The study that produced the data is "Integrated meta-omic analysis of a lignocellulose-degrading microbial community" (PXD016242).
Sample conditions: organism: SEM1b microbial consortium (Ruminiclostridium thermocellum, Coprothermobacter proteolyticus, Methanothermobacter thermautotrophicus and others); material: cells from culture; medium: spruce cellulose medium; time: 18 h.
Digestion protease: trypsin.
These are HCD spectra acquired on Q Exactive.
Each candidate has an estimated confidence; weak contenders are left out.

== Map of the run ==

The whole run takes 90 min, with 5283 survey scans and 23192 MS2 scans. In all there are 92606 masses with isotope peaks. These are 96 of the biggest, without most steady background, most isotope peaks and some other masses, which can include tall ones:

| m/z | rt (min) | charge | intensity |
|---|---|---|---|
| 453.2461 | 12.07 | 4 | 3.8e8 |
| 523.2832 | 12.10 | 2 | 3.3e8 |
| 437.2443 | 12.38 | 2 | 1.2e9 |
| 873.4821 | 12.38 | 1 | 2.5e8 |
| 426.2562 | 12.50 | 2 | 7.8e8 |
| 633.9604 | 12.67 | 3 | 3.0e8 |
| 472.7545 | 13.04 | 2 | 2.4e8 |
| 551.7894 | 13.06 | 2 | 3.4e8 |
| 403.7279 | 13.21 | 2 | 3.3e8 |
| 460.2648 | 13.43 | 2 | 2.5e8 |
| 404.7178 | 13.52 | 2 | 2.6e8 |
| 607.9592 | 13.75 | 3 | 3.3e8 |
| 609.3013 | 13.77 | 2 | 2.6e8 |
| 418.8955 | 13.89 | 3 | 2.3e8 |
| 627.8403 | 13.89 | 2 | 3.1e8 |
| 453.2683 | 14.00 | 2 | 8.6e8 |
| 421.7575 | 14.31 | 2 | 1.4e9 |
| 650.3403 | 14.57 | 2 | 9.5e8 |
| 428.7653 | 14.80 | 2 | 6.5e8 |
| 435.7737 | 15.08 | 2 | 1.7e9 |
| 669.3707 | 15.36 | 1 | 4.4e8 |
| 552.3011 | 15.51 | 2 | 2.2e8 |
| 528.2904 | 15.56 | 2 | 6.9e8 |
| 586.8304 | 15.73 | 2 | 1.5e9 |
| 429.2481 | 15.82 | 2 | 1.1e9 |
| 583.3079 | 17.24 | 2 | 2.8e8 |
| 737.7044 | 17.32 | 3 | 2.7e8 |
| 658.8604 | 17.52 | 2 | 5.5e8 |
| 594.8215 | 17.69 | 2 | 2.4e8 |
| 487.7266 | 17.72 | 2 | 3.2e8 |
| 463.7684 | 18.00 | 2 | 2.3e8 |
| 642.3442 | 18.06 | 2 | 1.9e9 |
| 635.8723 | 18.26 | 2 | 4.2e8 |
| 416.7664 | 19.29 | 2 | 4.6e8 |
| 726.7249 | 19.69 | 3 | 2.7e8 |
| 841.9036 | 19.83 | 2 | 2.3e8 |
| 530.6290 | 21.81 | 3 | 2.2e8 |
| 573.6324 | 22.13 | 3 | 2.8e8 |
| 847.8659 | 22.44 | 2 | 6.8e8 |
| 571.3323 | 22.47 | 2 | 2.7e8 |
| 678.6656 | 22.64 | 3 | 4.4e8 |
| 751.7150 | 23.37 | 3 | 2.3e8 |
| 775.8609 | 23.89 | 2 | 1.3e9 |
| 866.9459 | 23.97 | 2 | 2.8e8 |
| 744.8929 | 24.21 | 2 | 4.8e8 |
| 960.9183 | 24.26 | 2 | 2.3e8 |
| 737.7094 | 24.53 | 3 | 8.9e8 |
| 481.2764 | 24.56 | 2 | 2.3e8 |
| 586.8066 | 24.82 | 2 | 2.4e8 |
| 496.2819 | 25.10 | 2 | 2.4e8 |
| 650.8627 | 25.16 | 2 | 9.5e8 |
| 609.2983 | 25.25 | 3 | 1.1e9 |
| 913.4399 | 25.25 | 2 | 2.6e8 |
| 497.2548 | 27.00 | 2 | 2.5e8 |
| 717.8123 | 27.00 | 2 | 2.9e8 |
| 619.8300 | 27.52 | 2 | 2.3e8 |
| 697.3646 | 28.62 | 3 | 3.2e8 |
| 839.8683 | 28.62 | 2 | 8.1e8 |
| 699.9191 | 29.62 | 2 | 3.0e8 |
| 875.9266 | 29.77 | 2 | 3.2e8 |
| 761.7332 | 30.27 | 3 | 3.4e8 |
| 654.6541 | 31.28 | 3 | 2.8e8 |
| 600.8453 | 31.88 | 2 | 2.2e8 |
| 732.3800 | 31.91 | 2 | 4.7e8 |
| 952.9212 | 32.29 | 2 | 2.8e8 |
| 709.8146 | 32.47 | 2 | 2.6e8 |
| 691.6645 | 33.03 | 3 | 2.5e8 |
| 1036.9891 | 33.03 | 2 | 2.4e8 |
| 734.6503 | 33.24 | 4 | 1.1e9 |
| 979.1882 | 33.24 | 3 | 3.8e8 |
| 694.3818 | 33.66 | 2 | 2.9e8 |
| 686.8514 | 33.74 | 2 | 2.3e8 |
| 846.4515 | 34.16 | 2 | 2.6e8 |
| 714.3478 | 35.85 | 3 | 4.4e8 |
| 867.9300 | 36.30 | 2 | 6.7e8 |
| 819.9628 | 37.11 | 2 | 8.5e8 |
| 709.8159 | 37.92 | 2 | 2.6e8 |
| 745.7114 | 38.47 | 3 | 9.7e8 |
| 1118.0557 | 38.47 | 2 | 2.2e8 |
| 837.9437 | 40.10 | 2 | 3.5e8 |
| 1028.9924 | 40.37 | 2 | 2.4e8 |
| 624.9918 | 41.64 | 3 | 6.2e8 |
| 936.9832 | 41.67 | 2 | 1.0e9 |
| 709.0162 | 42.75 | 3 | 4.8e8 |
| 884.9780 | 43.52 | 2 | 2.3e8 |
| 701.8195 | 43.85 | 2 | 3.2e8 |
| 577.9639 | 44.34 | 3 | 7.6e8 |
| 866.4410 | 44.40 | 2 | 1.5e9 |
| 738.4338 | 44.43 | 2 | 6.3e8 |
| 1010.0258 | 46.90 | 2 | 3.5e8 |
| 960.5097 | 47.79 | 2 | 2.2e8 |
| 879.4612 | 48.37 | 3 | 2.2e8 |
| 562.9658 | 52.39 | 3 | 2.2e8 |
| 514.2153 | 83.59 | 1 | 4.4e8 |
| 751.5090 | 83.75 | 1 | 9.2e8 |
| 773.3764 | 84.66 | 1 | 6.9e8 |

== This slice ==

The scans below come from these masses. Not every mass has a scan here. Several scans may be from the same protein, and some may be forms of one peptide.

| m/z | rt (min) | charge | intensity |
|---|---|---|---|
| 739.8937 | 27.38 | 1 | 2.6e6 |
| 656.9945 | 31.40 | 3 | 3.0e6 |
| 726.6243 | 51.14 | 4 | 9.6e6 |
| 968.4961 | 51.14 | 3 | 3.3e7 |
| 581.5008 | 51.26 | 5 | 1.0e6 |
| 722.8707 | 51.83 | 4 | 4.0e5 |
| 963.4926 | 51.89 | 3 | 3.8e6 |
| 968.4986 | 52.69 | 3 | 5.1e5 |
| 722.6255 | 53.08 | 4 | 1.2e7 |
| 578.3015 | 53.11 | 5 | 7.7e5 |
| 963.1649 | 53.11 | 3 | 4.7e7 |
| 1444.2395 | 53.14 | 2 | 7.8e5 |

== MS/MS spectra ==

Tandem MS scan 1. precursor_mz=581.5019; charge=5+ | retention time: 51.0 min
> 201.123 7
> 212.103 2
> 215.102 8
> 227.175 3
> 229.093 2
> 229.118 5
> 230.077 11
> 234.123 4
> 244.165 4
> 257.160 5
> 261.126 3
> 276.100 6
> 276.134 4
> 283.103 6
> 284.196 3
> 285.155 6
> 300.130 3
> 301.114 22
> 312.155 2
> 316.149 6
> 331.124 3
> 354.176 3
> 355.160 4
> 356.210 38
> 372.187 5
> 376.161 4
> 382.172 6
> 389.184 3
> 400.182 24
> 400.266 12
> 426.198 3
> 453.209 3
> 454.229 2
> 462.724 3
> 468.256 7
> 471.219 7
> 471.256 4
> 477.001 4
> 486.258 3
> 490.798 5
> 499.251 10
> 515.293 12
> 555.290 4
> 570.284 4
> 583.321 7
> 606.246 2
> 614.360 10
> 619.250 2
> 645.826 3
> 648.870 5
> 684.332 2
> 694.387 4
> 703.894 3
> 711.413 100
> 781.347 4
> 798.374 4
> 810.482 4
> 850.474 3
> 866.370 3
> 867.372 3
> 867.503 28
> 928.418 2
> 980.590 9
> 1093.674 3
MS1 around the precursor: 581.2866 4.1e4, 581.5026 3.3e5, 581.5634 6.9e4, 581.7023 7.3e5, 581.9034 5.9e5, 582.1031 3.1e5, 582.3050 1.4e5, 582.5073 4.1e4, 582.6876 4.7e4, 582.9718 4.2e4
Match: VDGGAVANNFLM(+15.99)QFQSDILGVPVDRPK [very high, 99%]
Peaks accounted for: 711.413 -> y(6); 356.210 -> y(6)++; 867.503 -> y(8); 400.182 -> b(5); 301.114 -> int DGGA; 400.266 -> y(3); 515.293 -> y(4); 230.077 -> int DGG; 499.251 -> b(6); 614.360 -> y(5); 980.590 -> y(9); 215.102 -> b(2); 201.123 -> int DI-CO; 468.256 -> int PVDR; 382.172 -> b(5)-H2O; 276.100 -> int M(+15.99)Q; 316.149 -> int SDI; 285.155 -> int VAN; 372.187 -> a(5); 229.118 -> int DI; 490.798 -> y(9)++; 376.161 -> int NNF; 570.284 -> b(7); 276.134 -> int QF; 810.482 -> y(7); 694.387 -> y(6)-NH3; 798.374 -> b(9); 244.165 -> y(2); 471.256 -> a(6); 781.347 -> b(9)-NH3; 389.184 -> int LM(+15.99)Q; 227.175 -> int IL; 331.124 -> int QSD; 284.196 -> int ILG; 850.474 -> y(8)-NH3; 300.130 -> int ANN; 261.126 -> int LM(+15.99); 1093.674 -> y(10); 312.155 -> int PVD; 229.093 -> int NN; 684.332 -> b(8); 928.418 -> b(10)-NH3

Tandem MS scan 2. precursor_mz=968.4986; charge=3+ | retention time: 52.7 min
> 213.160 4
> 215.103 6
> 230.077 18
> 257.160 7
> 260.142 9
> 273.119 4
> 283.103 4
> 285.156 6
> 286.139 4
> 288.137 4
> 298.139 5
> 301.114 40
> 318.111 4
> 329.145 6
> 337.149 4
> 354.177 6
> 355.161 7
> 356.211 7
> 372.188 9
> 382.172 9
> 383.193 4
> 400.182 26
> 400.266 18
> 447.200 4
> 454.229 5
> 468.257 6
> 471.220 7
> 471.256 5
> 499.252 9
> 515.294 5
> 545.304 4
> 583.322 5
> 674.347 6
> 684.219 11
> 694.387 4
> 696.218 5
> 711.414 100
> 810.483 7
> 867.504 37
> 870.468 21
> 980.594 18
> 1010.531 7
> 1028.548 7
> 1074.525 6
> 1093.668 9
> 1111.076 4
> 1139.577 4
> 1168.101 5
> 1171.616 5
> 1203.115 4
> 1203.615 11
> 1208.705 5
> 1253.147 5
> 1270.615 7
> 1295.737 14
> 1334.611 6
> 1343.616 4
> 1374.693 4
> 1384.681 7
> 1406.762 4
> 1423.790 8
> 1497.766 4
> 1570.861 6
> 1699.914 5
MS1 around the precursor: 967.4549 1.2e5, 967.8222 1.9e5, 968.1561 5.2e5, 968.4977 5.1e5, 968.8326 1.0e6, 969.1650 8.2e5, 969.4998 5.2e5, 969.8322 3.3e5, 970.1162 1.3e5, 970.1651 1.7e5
The same neutral mass as scan 1, in a different charge state, but 2 min later. Shared peaks include scan 1's y(3), y(4), y(6), y(6)++, y(7), y(8), y(9) and y(10).
Match: VDGGAVANNFLM(+15.99)QFQSDILGVPVDRPK [very high, 99%]
Peaks accounted for: 711.414 -> y(6); 301.114 -> int DGGA; 867.504 -> y(8); 400.182 -> b(5); 980.594 -> y(9); 400.266 -> y(3); 230.077 -> int DGG; 1295.737 -> y(12); 1203.615 -> y(21)++ isotope; 1093.668 -> y(10); 499.252 -> b(6); 372.188 -> a(5); 382.172 -> b(5)-H2O; 1423.790 -> y(13); 810.483 -> y(7); 356.211 -> y(6)++; 1570.861 -> y(14); 285.156 -> int VAN; 468.257 -> int PVDR; 215.103 -> b(2); 329.145 -> b(4); 515.294 -> y(4); 471.256 -> a(6); 1208.705 -> y(11); 447.200 -> int ANNF; 1203.115 -> y(21)++; 1406.762 -> y(13)-NH3; 694.387 -> y(6)-NH3

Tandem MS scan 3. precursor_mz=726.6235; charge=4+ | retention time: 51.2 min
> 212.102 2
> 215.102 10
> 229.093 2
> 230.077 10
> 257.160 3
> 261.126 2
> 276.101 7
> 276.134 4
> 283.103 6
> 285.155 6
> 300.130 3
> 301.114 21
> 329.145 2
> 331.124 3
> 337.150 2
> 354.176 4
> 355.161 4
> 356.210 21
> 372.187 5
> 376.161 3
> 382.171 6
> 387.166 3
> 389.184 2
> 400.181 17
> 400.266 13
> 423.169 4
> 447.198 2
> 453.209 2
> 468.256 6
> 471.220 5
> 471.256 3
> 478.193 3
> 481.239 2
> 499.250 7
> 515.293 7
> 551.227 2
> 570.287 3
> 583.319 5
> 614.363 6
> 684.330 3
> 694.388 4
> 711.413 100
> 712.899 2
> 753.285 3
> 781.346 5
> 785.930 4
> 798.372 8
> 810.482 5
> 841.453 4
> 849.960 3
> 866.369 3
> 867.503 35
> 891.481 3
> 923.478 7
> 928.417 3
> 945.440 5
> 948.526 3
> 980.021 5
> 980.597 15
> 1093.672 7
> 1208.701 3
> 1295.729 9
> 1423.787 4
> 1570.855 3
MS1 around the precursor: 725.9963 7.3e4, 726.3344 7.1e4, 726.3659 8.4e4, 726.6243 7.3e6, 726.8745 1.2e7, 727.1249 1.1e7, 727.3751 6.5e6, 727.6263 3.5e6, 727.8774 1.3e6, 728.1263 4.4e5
Same neutral mass as scan 1, at another charge and at about the same time. Recurring here: that scan's y(3), y(4), y(5), y(6), y(6)++, y(7), y(8) and y(10).
Match: VDGGAVANNFLM(+15.99)QFQSDILGVPVDRPK [very high, 99%]
Peaks accounted for: 711.413 -> y(6); 867.503 -> y(8); 356.210 -> y(6)++; 301.114 -> int DGGA; 400.181 -> b(5); 400.266 -> y(3); 230.077 -> int DGG; 215.102 -> b(2); 1295.729 -> y(12); 798.372 -> b(9); 515.293 -> y(4); 923.478 -> y(16)++; 276.101 -> int M(+15.99)Q; 1093.672 -> y(10); 499.250 -> b(6); 614.363 -> y(5); 468.256 -> int PVDR; 382.171 -> b(5)-H2O; 285.155 -> int VAN; 810.482 -> y(7); 945.440 -> b(10); 781.346 -> b(9)-NH3; 372.187 -> a(5); 980.021 -> y(17)++; 276.134 -> int QF; 785.930 -> y(14)++; 423.169 -> int M(+15.99)QF; 1423.787 -> y(13); 694.388 -> y(6)-NH3; 841.453 -> y(15)-NH3++; 849.960 -> y(15)++; 1208.701 -> y(11); 331.124 -> int QSD; 300.130 -> int ANN; 928.417 -> b(10)-NH3; 684.330 -> b(8); 891.481 -> y(16)-CH4SO++; 570.287 -> b(7); 1570.855 -> y(14); 471.256 -> a(6); 376.161 -> int NNF; 478.193 -> int FQSD; 229.093 -> int NN; 447.198 -> int ANNF; 551.227 -> int M(+15.99)QFQ; 481.239 -> b(6)-H2O; 389.184 -> int LM(+15.99)Q; 329.145 -> b(4); 261.126 -> int LM(+15.99)

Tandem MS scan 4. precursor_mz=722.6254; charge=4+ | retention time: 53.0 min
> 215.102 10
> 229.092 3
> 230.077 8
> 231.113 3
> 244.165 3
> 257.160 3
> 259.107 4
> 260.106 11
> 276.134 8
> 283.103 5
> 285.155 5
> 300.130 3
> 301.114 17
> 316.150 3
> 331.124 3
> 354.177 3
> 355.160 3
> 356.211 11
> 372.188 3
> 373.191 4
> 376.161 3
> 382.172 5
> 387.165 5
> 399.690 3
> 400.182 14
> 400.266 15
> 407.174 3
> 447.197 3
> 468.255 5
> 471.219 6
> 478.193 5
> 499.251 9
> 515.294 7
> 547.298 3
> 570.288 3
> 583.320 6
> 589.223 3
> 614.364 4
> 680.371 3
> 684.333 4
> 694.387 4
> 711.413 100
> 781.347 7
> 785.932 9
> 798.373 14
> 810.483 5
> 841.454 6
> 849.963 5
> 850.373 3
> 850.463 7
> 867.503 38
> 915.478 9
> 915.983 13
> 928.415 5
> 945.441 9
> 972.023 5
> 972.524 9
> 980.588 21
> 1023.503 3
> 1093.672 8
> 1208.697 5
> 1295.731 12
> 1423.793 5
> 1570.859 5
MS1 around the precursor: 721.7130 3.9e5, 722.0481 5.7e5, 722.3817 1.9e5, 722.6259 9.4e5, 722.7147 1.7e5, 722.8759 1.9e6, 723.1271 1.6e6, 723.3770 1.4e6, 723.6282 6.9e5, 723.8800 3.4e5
Compared with scan 3, the neutral mass is about 15.99 Da lighter. Shared peaks include scan 3's y(8), y(10), y(11), y(12), y(13), y(14), y(14)++ and y(15)++. Moved by the same mass, divided by the ion's charge: scan 3's y(16)++ to 915.478, y(17)++ to 972.023.
Match: VDGGAVANNFLMQFQSDILGVPVDRPK [very high, 99%]
Peaks accounted for: 711.413 -> y(6); 867.503 -> y(8); 980.588 -> y(9); 301.114 -> int DGGA; 400.266 -> y(3); 400.182 -> b(5); 798.373 -> b(9); 915.983 -> y(16)++ isotope; 1295.731 -> y(12); 356.211 -> y(6)++; 260.106 -> int MQ; 215.102 -> b(2); 915.478 -> y(16)++; 972.524 -> y(17)++ isotope; 785.932 -> y(14)++; 499.251 -> b(6); 945.441 -> b(10); 276.134 -> int QF; 230.077 -> int DGG; 1093.672 -> y(10); 781.347 -> b(9)-NH3; 850.463 -> y(15)++ isotope; 515.294 -> y(4); 841.454 -> y(15)-NH3++; 382.172 -> b(5)-H2O; 972.023 -> y(17)++; 810.483 -> y(7); 468.255 -> int PVDR; 928.415 -> b(10)-NH3; 1208.697 -> y(11); 1423.793 -> y(13); 478.193 -> int FQSD; 1570.859 -> y(14); 849.963 -> y(15)++; 285.155 -> int VAN; 694.387 -> y(6)-NH3; 614.364 -> y(5); 373.191 -> int LMQ; 684.333 -> b(8); 300.130 -> int ANN; 570.288 -> b(7); 407.174 -> int MQF; 372.188 -> a(5); 331.124 -> int QSD; 229.092 -> int NN; 376.161 -> int NNF; 316.150 -> int SDI; 447.197 -> int ANNF; 244.165 -> y(2)

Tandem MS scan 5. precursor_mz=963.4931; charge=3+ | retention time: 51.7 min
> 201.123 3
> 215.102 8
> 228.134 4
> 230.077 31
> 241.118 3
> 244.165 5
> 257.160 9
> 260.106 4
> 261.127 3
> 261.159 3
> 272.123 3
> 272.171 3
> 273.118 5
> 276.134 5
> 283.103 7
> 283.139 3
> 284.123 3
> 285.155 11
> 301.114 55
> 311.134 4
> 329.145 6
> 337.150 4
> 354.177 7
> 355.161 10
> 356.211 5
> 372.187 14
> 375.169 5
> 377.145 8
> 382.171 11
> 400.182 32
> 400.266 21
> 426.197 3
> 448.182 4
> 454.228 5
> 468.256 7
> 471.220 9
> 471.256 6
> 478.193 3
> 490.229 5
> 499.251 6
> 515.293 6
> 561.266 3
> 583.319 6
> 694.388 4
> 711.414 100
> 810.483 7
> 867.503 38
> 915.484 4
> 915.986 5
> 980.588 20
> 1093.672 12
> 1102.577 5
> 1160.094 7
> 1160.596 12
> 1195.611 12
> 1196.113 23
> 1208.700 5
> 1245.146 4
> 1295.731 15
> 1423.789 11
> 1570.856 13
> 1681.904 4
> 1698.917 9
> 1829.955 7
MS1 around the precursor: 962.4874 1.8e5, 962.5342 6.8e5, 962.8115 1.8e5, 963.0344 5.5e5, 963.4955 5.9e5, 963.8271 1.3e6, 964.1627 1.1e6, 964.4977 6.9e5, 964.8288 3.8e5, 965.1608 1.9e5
Against scan 4, the neutral mass is about 0.98 Da heavier. The peaks in common include that scan's y(8), y(9), y(10), y(11), y(12), y(13), y(14) and y(16)++.
Match: VDGGAVAN(+0.98)NFLMQFQSDILGVPVDRPK [high, 90%] / VDGGAVANN(+0.98)FLMQFQSDILGVPVDRPK [very low, 5%]
Peaks accounted for, taking the likeliest candidate: 711.414 -> y(6); 301.114 -> int AN(+0.98)N; 867.503 -> y(8); 400.182 -> b(5); 230.077 -> int N(+0.98)N; 1196.113 -> y(21)++ isotope; 400.266 -> y(3); 980.588 -> y(9); 1295.731 -> y(12); 372.187 -> a(5); 1570.856 -> y(14); 1093.672 -> y(10); 1195.611 -> y(21)++; 1160.596 -> y(20)++ isotope; 285.155 -> int GGAV; 1423.789 -> y(13); 382.171 -> b(5)-H2O; 1698.917 -> y(15); 215.102 -> b(2); 377.145 -> int N(+0.98)NF; 1160.094 -> y(20)++; 1829.955 -> y(16); 468.256 -> int PVDR; 810.483 -> y(7); 499.251 -> b(6); 515.293 -> y(4); 471.256 -> a(6); 329.145 -> b(4); 356.211 -> y(6)++; 1208.700 -> y(11); 915.986 -> y(16)++ isotope; 1102.577 -> y(19)++; 276.134 -> int QF; 490.229 -> int N(+0.98)NFL; 244.165 -> y(2); 260.106 -> int MQ; 694.388 -> y(6)-NH3; 1245.146 -> y(22)++; 448.182 -> int AN(+0.98)NF; 228.134 -> int GAV; 311.134 -> b(4)-H2O; 915.484 -> y(16)++; 272.123 -> b(3); 478.193 -> int FQSD; 261.159 -> int FL

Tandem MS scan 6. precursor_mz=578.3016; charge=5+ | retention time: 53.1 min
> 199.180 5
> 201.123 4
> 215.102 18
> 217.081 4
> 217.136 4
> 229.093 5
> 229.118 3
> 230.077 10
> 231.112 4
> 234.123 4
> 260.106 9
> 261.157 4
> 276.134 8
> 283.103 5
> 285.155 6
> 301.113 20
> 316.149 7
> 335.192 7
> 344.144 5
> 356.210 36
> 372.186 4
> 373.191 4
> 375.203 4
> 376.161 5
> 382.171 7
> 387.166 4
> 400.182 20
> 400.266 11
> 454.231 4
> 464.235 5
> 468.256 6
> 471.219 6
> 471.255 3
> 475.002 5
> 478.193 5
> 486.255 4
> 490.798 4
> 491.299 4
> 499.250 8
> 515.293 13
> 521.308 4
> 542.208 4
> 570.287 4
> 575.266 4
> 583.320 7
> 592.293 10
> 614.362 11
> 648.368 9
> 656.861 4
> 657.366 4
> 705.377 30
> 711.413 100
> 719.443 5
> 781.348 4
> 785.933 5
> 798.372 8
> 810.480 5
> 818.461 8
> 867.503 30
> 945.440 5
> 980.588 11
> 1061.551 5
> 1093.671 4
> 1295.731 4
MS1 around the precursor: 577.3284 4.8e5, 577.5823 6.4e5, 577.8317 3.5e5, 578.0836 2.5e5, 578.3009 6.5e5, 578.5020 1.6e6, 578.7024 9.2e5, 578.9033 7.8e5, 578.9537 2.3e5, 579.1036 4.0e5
The same neutral mass as scan 4, at another charge and at about the same time. The peaks in common include that scan's y(6), y(6)++, y(7), y(8), y(9), y(10), y(12) and y(14)++.
Match: VDGGAVANNFLMQFQSDILGVPVDRPK [very high, 99%]
Peaks accounted for: 711.413 -> y(6); 356.210 -> y(6)++; 867.503 -> y(8); 400.182 -> b(5); 301.113 -> int DGGA; 215.102 -> b(2); 515.293 -> y(4); 980.588 -> y(9); 614.362 -> y(5); 400.266 -> y(3); 230.077 -> int DGG; 260.106 -> int MQ; 648.368 -> y(12)++; 499.250 -> b(6); 276.134 -> int QF; 798.372 -> b(9); 316.149 -> int SDI; 382.171 -> b(5)-H2O; 468.256 -> int PVDR; 285.155 -> int VAN; 785.933 -> y(14)++; 945.440 -> b(10); 810.480 -> y(7); 376.161 -> int NNF; 478.193 -> int FQSD; 229.093 -> int NN; 373.191 -> int LMQ; 261.157 -> int FL; 372.186 -> a(5); 781.348 -> b(9)-NH3; 491.299 -> y(9)++ isotope; 570.287 -> b(7); 201.123 -> int DI-CO; 490.798 -> y(9)++; 1295.731 -> y(12); 1093.671 -> y(10); 375.203 -> int NFL; 471.255 -> a(6); 229.118 -> int DI

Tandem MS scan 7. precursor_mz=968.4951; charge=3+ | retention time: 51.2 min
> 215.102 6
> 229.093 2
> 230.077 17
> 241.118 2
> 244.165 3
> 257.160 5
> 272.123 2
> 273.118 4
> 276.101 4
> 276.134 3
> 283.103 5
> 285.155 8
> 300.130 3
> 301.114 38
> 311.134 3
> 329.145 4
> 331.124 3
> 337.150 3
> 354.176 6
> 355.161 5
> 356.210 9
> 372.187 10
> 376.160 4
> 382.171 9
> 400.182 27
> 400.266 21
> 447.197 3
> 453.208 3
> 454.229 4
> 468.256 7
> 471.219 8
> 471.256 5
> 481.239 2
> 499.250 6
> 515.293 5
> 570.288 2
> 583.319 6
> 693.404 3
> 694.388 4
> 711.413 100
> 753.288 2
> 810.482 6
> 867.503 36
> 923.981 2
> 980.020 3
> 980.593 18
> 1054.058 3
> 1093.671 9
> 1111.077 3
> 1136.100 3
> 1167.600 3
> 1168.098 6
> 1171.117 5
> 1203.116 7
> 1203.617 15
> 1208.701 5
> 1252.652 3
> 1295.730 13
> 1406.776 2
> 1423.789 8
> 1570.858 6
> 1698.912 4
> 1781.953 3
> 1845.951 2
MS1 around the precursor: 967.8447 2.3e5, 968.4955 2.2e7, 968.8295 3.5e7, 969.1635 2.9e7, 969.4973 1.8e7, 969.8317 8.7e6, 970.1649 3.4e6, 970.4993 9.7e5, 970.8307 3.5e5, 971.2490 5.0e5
Same neutral mass as scan 3, in a different charge state and at about the same time. Recurring here: that scan's y(7), y(8), y(10), y(11), y(12), y(13), y(14) and y(17)++.
Match: VDGGAVANNFLM(+15.99)QFQSDILGVPVDRPK [very high, 99%]
Peaks accounted for: 711.413 -> y(6); 301.114 -> int DGGA; 867.503 -> y(8); 400.182 -> b(5); 400.266 -> y(3); 980.593 -> y(9); 230.077 -> int DGG; 1203.617 -> y(21)++ isotope; 1295.730 -> y(12); 372.187 -> a(5); 1093.671 -> y(10); 382.171 -> b(5)-H2O; 356.210 -> y(6)++; 285.155 -> int VAN; 1423.789 -> y(13); 468.256 -> int PVDR; 1203.116 -> y(21)++; 499.250 -> b(6); 1168.098 -> y(20)++ isotope; 1570.858 -> y(14); 215.102 -> b(2); 810.482 -> y(7); 515.293 -> y(4); 1208.701 -> y(11); 1171.117 -> y(21)-CH4SO++; 471.256 -> a(6); 694.388 -> y(6)-NH3; 276.101 -> int M(+15.99)Q; 376.160 -> int NNF; 1698.912 -> y(15); 329.145 -> b(4); 276.134 -> int QF; 1167.600 -> y(20)++; 1252.652 -> y(22)++; 693.404 -> y(6)-H2O; 1781.953 -> y(16)-CH4SO; 331.124 -> int QSD; 447.197 -> int ANNF; 311.134 -> b(4)-H2O; 300.130 -> int ANN; 244.165 -> y(2); 980.020 -> y(17)++; 1845.951 -> y(16); 229.093 -> int NN; 570.288 -> b(7); 481.239 -> b(6)-H2O; 272.123 -> b(3)

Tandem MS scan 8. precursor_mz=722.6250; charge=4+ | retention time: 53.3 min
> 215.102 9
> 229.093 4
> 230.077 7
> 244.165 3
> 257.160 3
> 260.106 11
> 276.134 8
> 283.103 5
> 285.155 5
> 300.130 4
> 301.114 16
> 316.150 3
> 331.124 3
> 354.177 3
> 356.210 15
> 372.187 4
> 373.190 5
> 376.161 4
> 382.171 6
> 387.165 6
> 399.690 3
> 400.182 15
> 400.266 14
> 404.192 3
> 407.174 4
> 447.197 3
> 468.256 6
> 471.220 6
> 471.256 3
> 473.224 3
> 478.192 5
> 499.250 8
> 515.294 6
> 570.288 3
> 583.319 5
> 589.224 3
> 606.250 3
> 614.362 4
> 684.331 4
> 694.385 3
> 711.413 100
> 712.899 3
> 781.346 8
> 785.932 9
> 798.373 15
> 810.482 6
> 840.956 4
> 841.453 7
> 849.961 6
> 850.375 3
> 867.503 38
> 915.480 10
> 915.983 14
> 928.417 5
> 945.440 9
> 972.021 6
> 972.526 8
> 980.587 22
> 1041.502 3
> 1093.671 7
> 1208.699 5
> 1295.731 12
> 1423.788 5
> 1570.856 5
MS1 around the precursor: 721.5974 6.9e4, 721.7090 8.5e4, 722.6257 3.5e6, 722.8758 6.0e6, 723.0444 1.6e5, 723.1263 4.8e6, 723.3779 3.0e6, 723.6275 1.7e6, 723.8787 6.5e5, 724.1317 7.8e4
Same neutral mass as scan 6, in a different charge state and at about the same time. Shared peaks include scan 6's y(6), y(6)++, y(7), y(8), y(9), y(10), y(12) and y(14)++.
Match: VDGGAVANNFLMQFQSDILGVPVDRPK [very high, 99%]
Peaks accounted for: 711.413 -> y(6); 867.503 -> y(8); 980.587 -> y(9); 301.114 -> int DGGA; 400.182 -> b(5); 798.373 -> b(9); 356.210 -> y(6)++; 400.266 -> y(3); 915.983 -> y(16)++ isotope; 1295.731 -> y(12); 260.106 -> int MQ; 915.480 -> y(16)++; 945.440 -> b(10); 785.932 -> y(14)++; 215.102 -> b(2); 276.134 -> int QF; 972.526 -> y(17)++ isotope; 499.250 -> b(6); 781.346 -> b(9)-NH3; 1093.671 -> y(10); 230.077 -> int DGG; 841.453 -> y(15)-NH3++; 810.482 -> y(7); 382.171 -> b(5)-H2O; 468.256 -> int PVDR; 972.021 -> y(17)++; 849.961 -> y(15)++; 515.294 -> y(4); 928.417 -> b(10)-NH3; 1208.699 -> y(11); 1423.788 -> y(13); 1570.856 -> y(14); 478.192 -> int FQSD; 373.190 -> int LMQ; 285.155 -> int VAN; 614.362 -> y(5); 376.161 -> int NNF; 372.187 -> a(5); 407.174 -> int MQF; 684.331 -> b(8); 229.093 -> int NN; 300.130 -> int ANN; 840.956 -> y(15)-H2O++; 316.150 -> int SDI; 694.385 -> y(6)-NH3; 570.288 -> b(7); 331.124 -> int QSD; 244.165 -> y(2); 1041.502 -> b(11)-NH3; 471.256 -> a(6); 404.192 -> int QFQ; 447.197 -> int ANNF

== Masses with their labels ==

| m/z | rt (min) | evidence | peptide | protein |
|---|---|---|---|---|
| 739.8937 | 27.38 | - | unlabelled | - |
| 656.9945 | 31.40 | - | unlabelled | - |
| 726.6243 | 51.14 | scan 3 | VDGGAVANNFLM(+15.99)QFQSDILGVPVDRPK | glpK |
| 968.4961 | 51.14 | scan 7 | VDGGAVANNFLM(+15.99)QFQSDILGVPVDRPK | glpK |
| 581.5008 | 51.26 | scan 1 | VDGGAVANNFLM(+15.99)QFQSDILGVPVDRPK | glpK |
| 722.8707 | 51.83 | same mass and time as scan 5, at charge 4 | VDGGAVAN(+0.98)NFLMQFQSDILGVPVDRPK (site uncertain) | glpK |
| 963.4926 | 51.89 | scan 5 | VDGGAVAN(+0.98)NFLMQFQSDILGVPVDRPK (site uncertain) | glpK |
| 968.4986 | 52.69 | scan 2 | VDGGAVANNFLM(+15.99)QFQSDILGVPVDRPK | glpK |
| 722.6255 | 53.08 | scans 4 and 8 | VDGGAVANNFLMQFQSDILGVPVDRPK | glpK |
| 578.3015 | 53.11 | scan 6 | VDGGAVANNFLMQFQSDILGVPVDRPK | glpK |
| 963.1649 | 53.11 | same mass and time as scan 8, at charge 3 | VDGGAVANNFLMQFQSDILGVPVDRPK | glpK |
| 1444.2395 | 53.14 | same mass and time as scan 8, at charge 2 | VDGGAVANNFLMQFQSDILGVPVDRPK | glpK |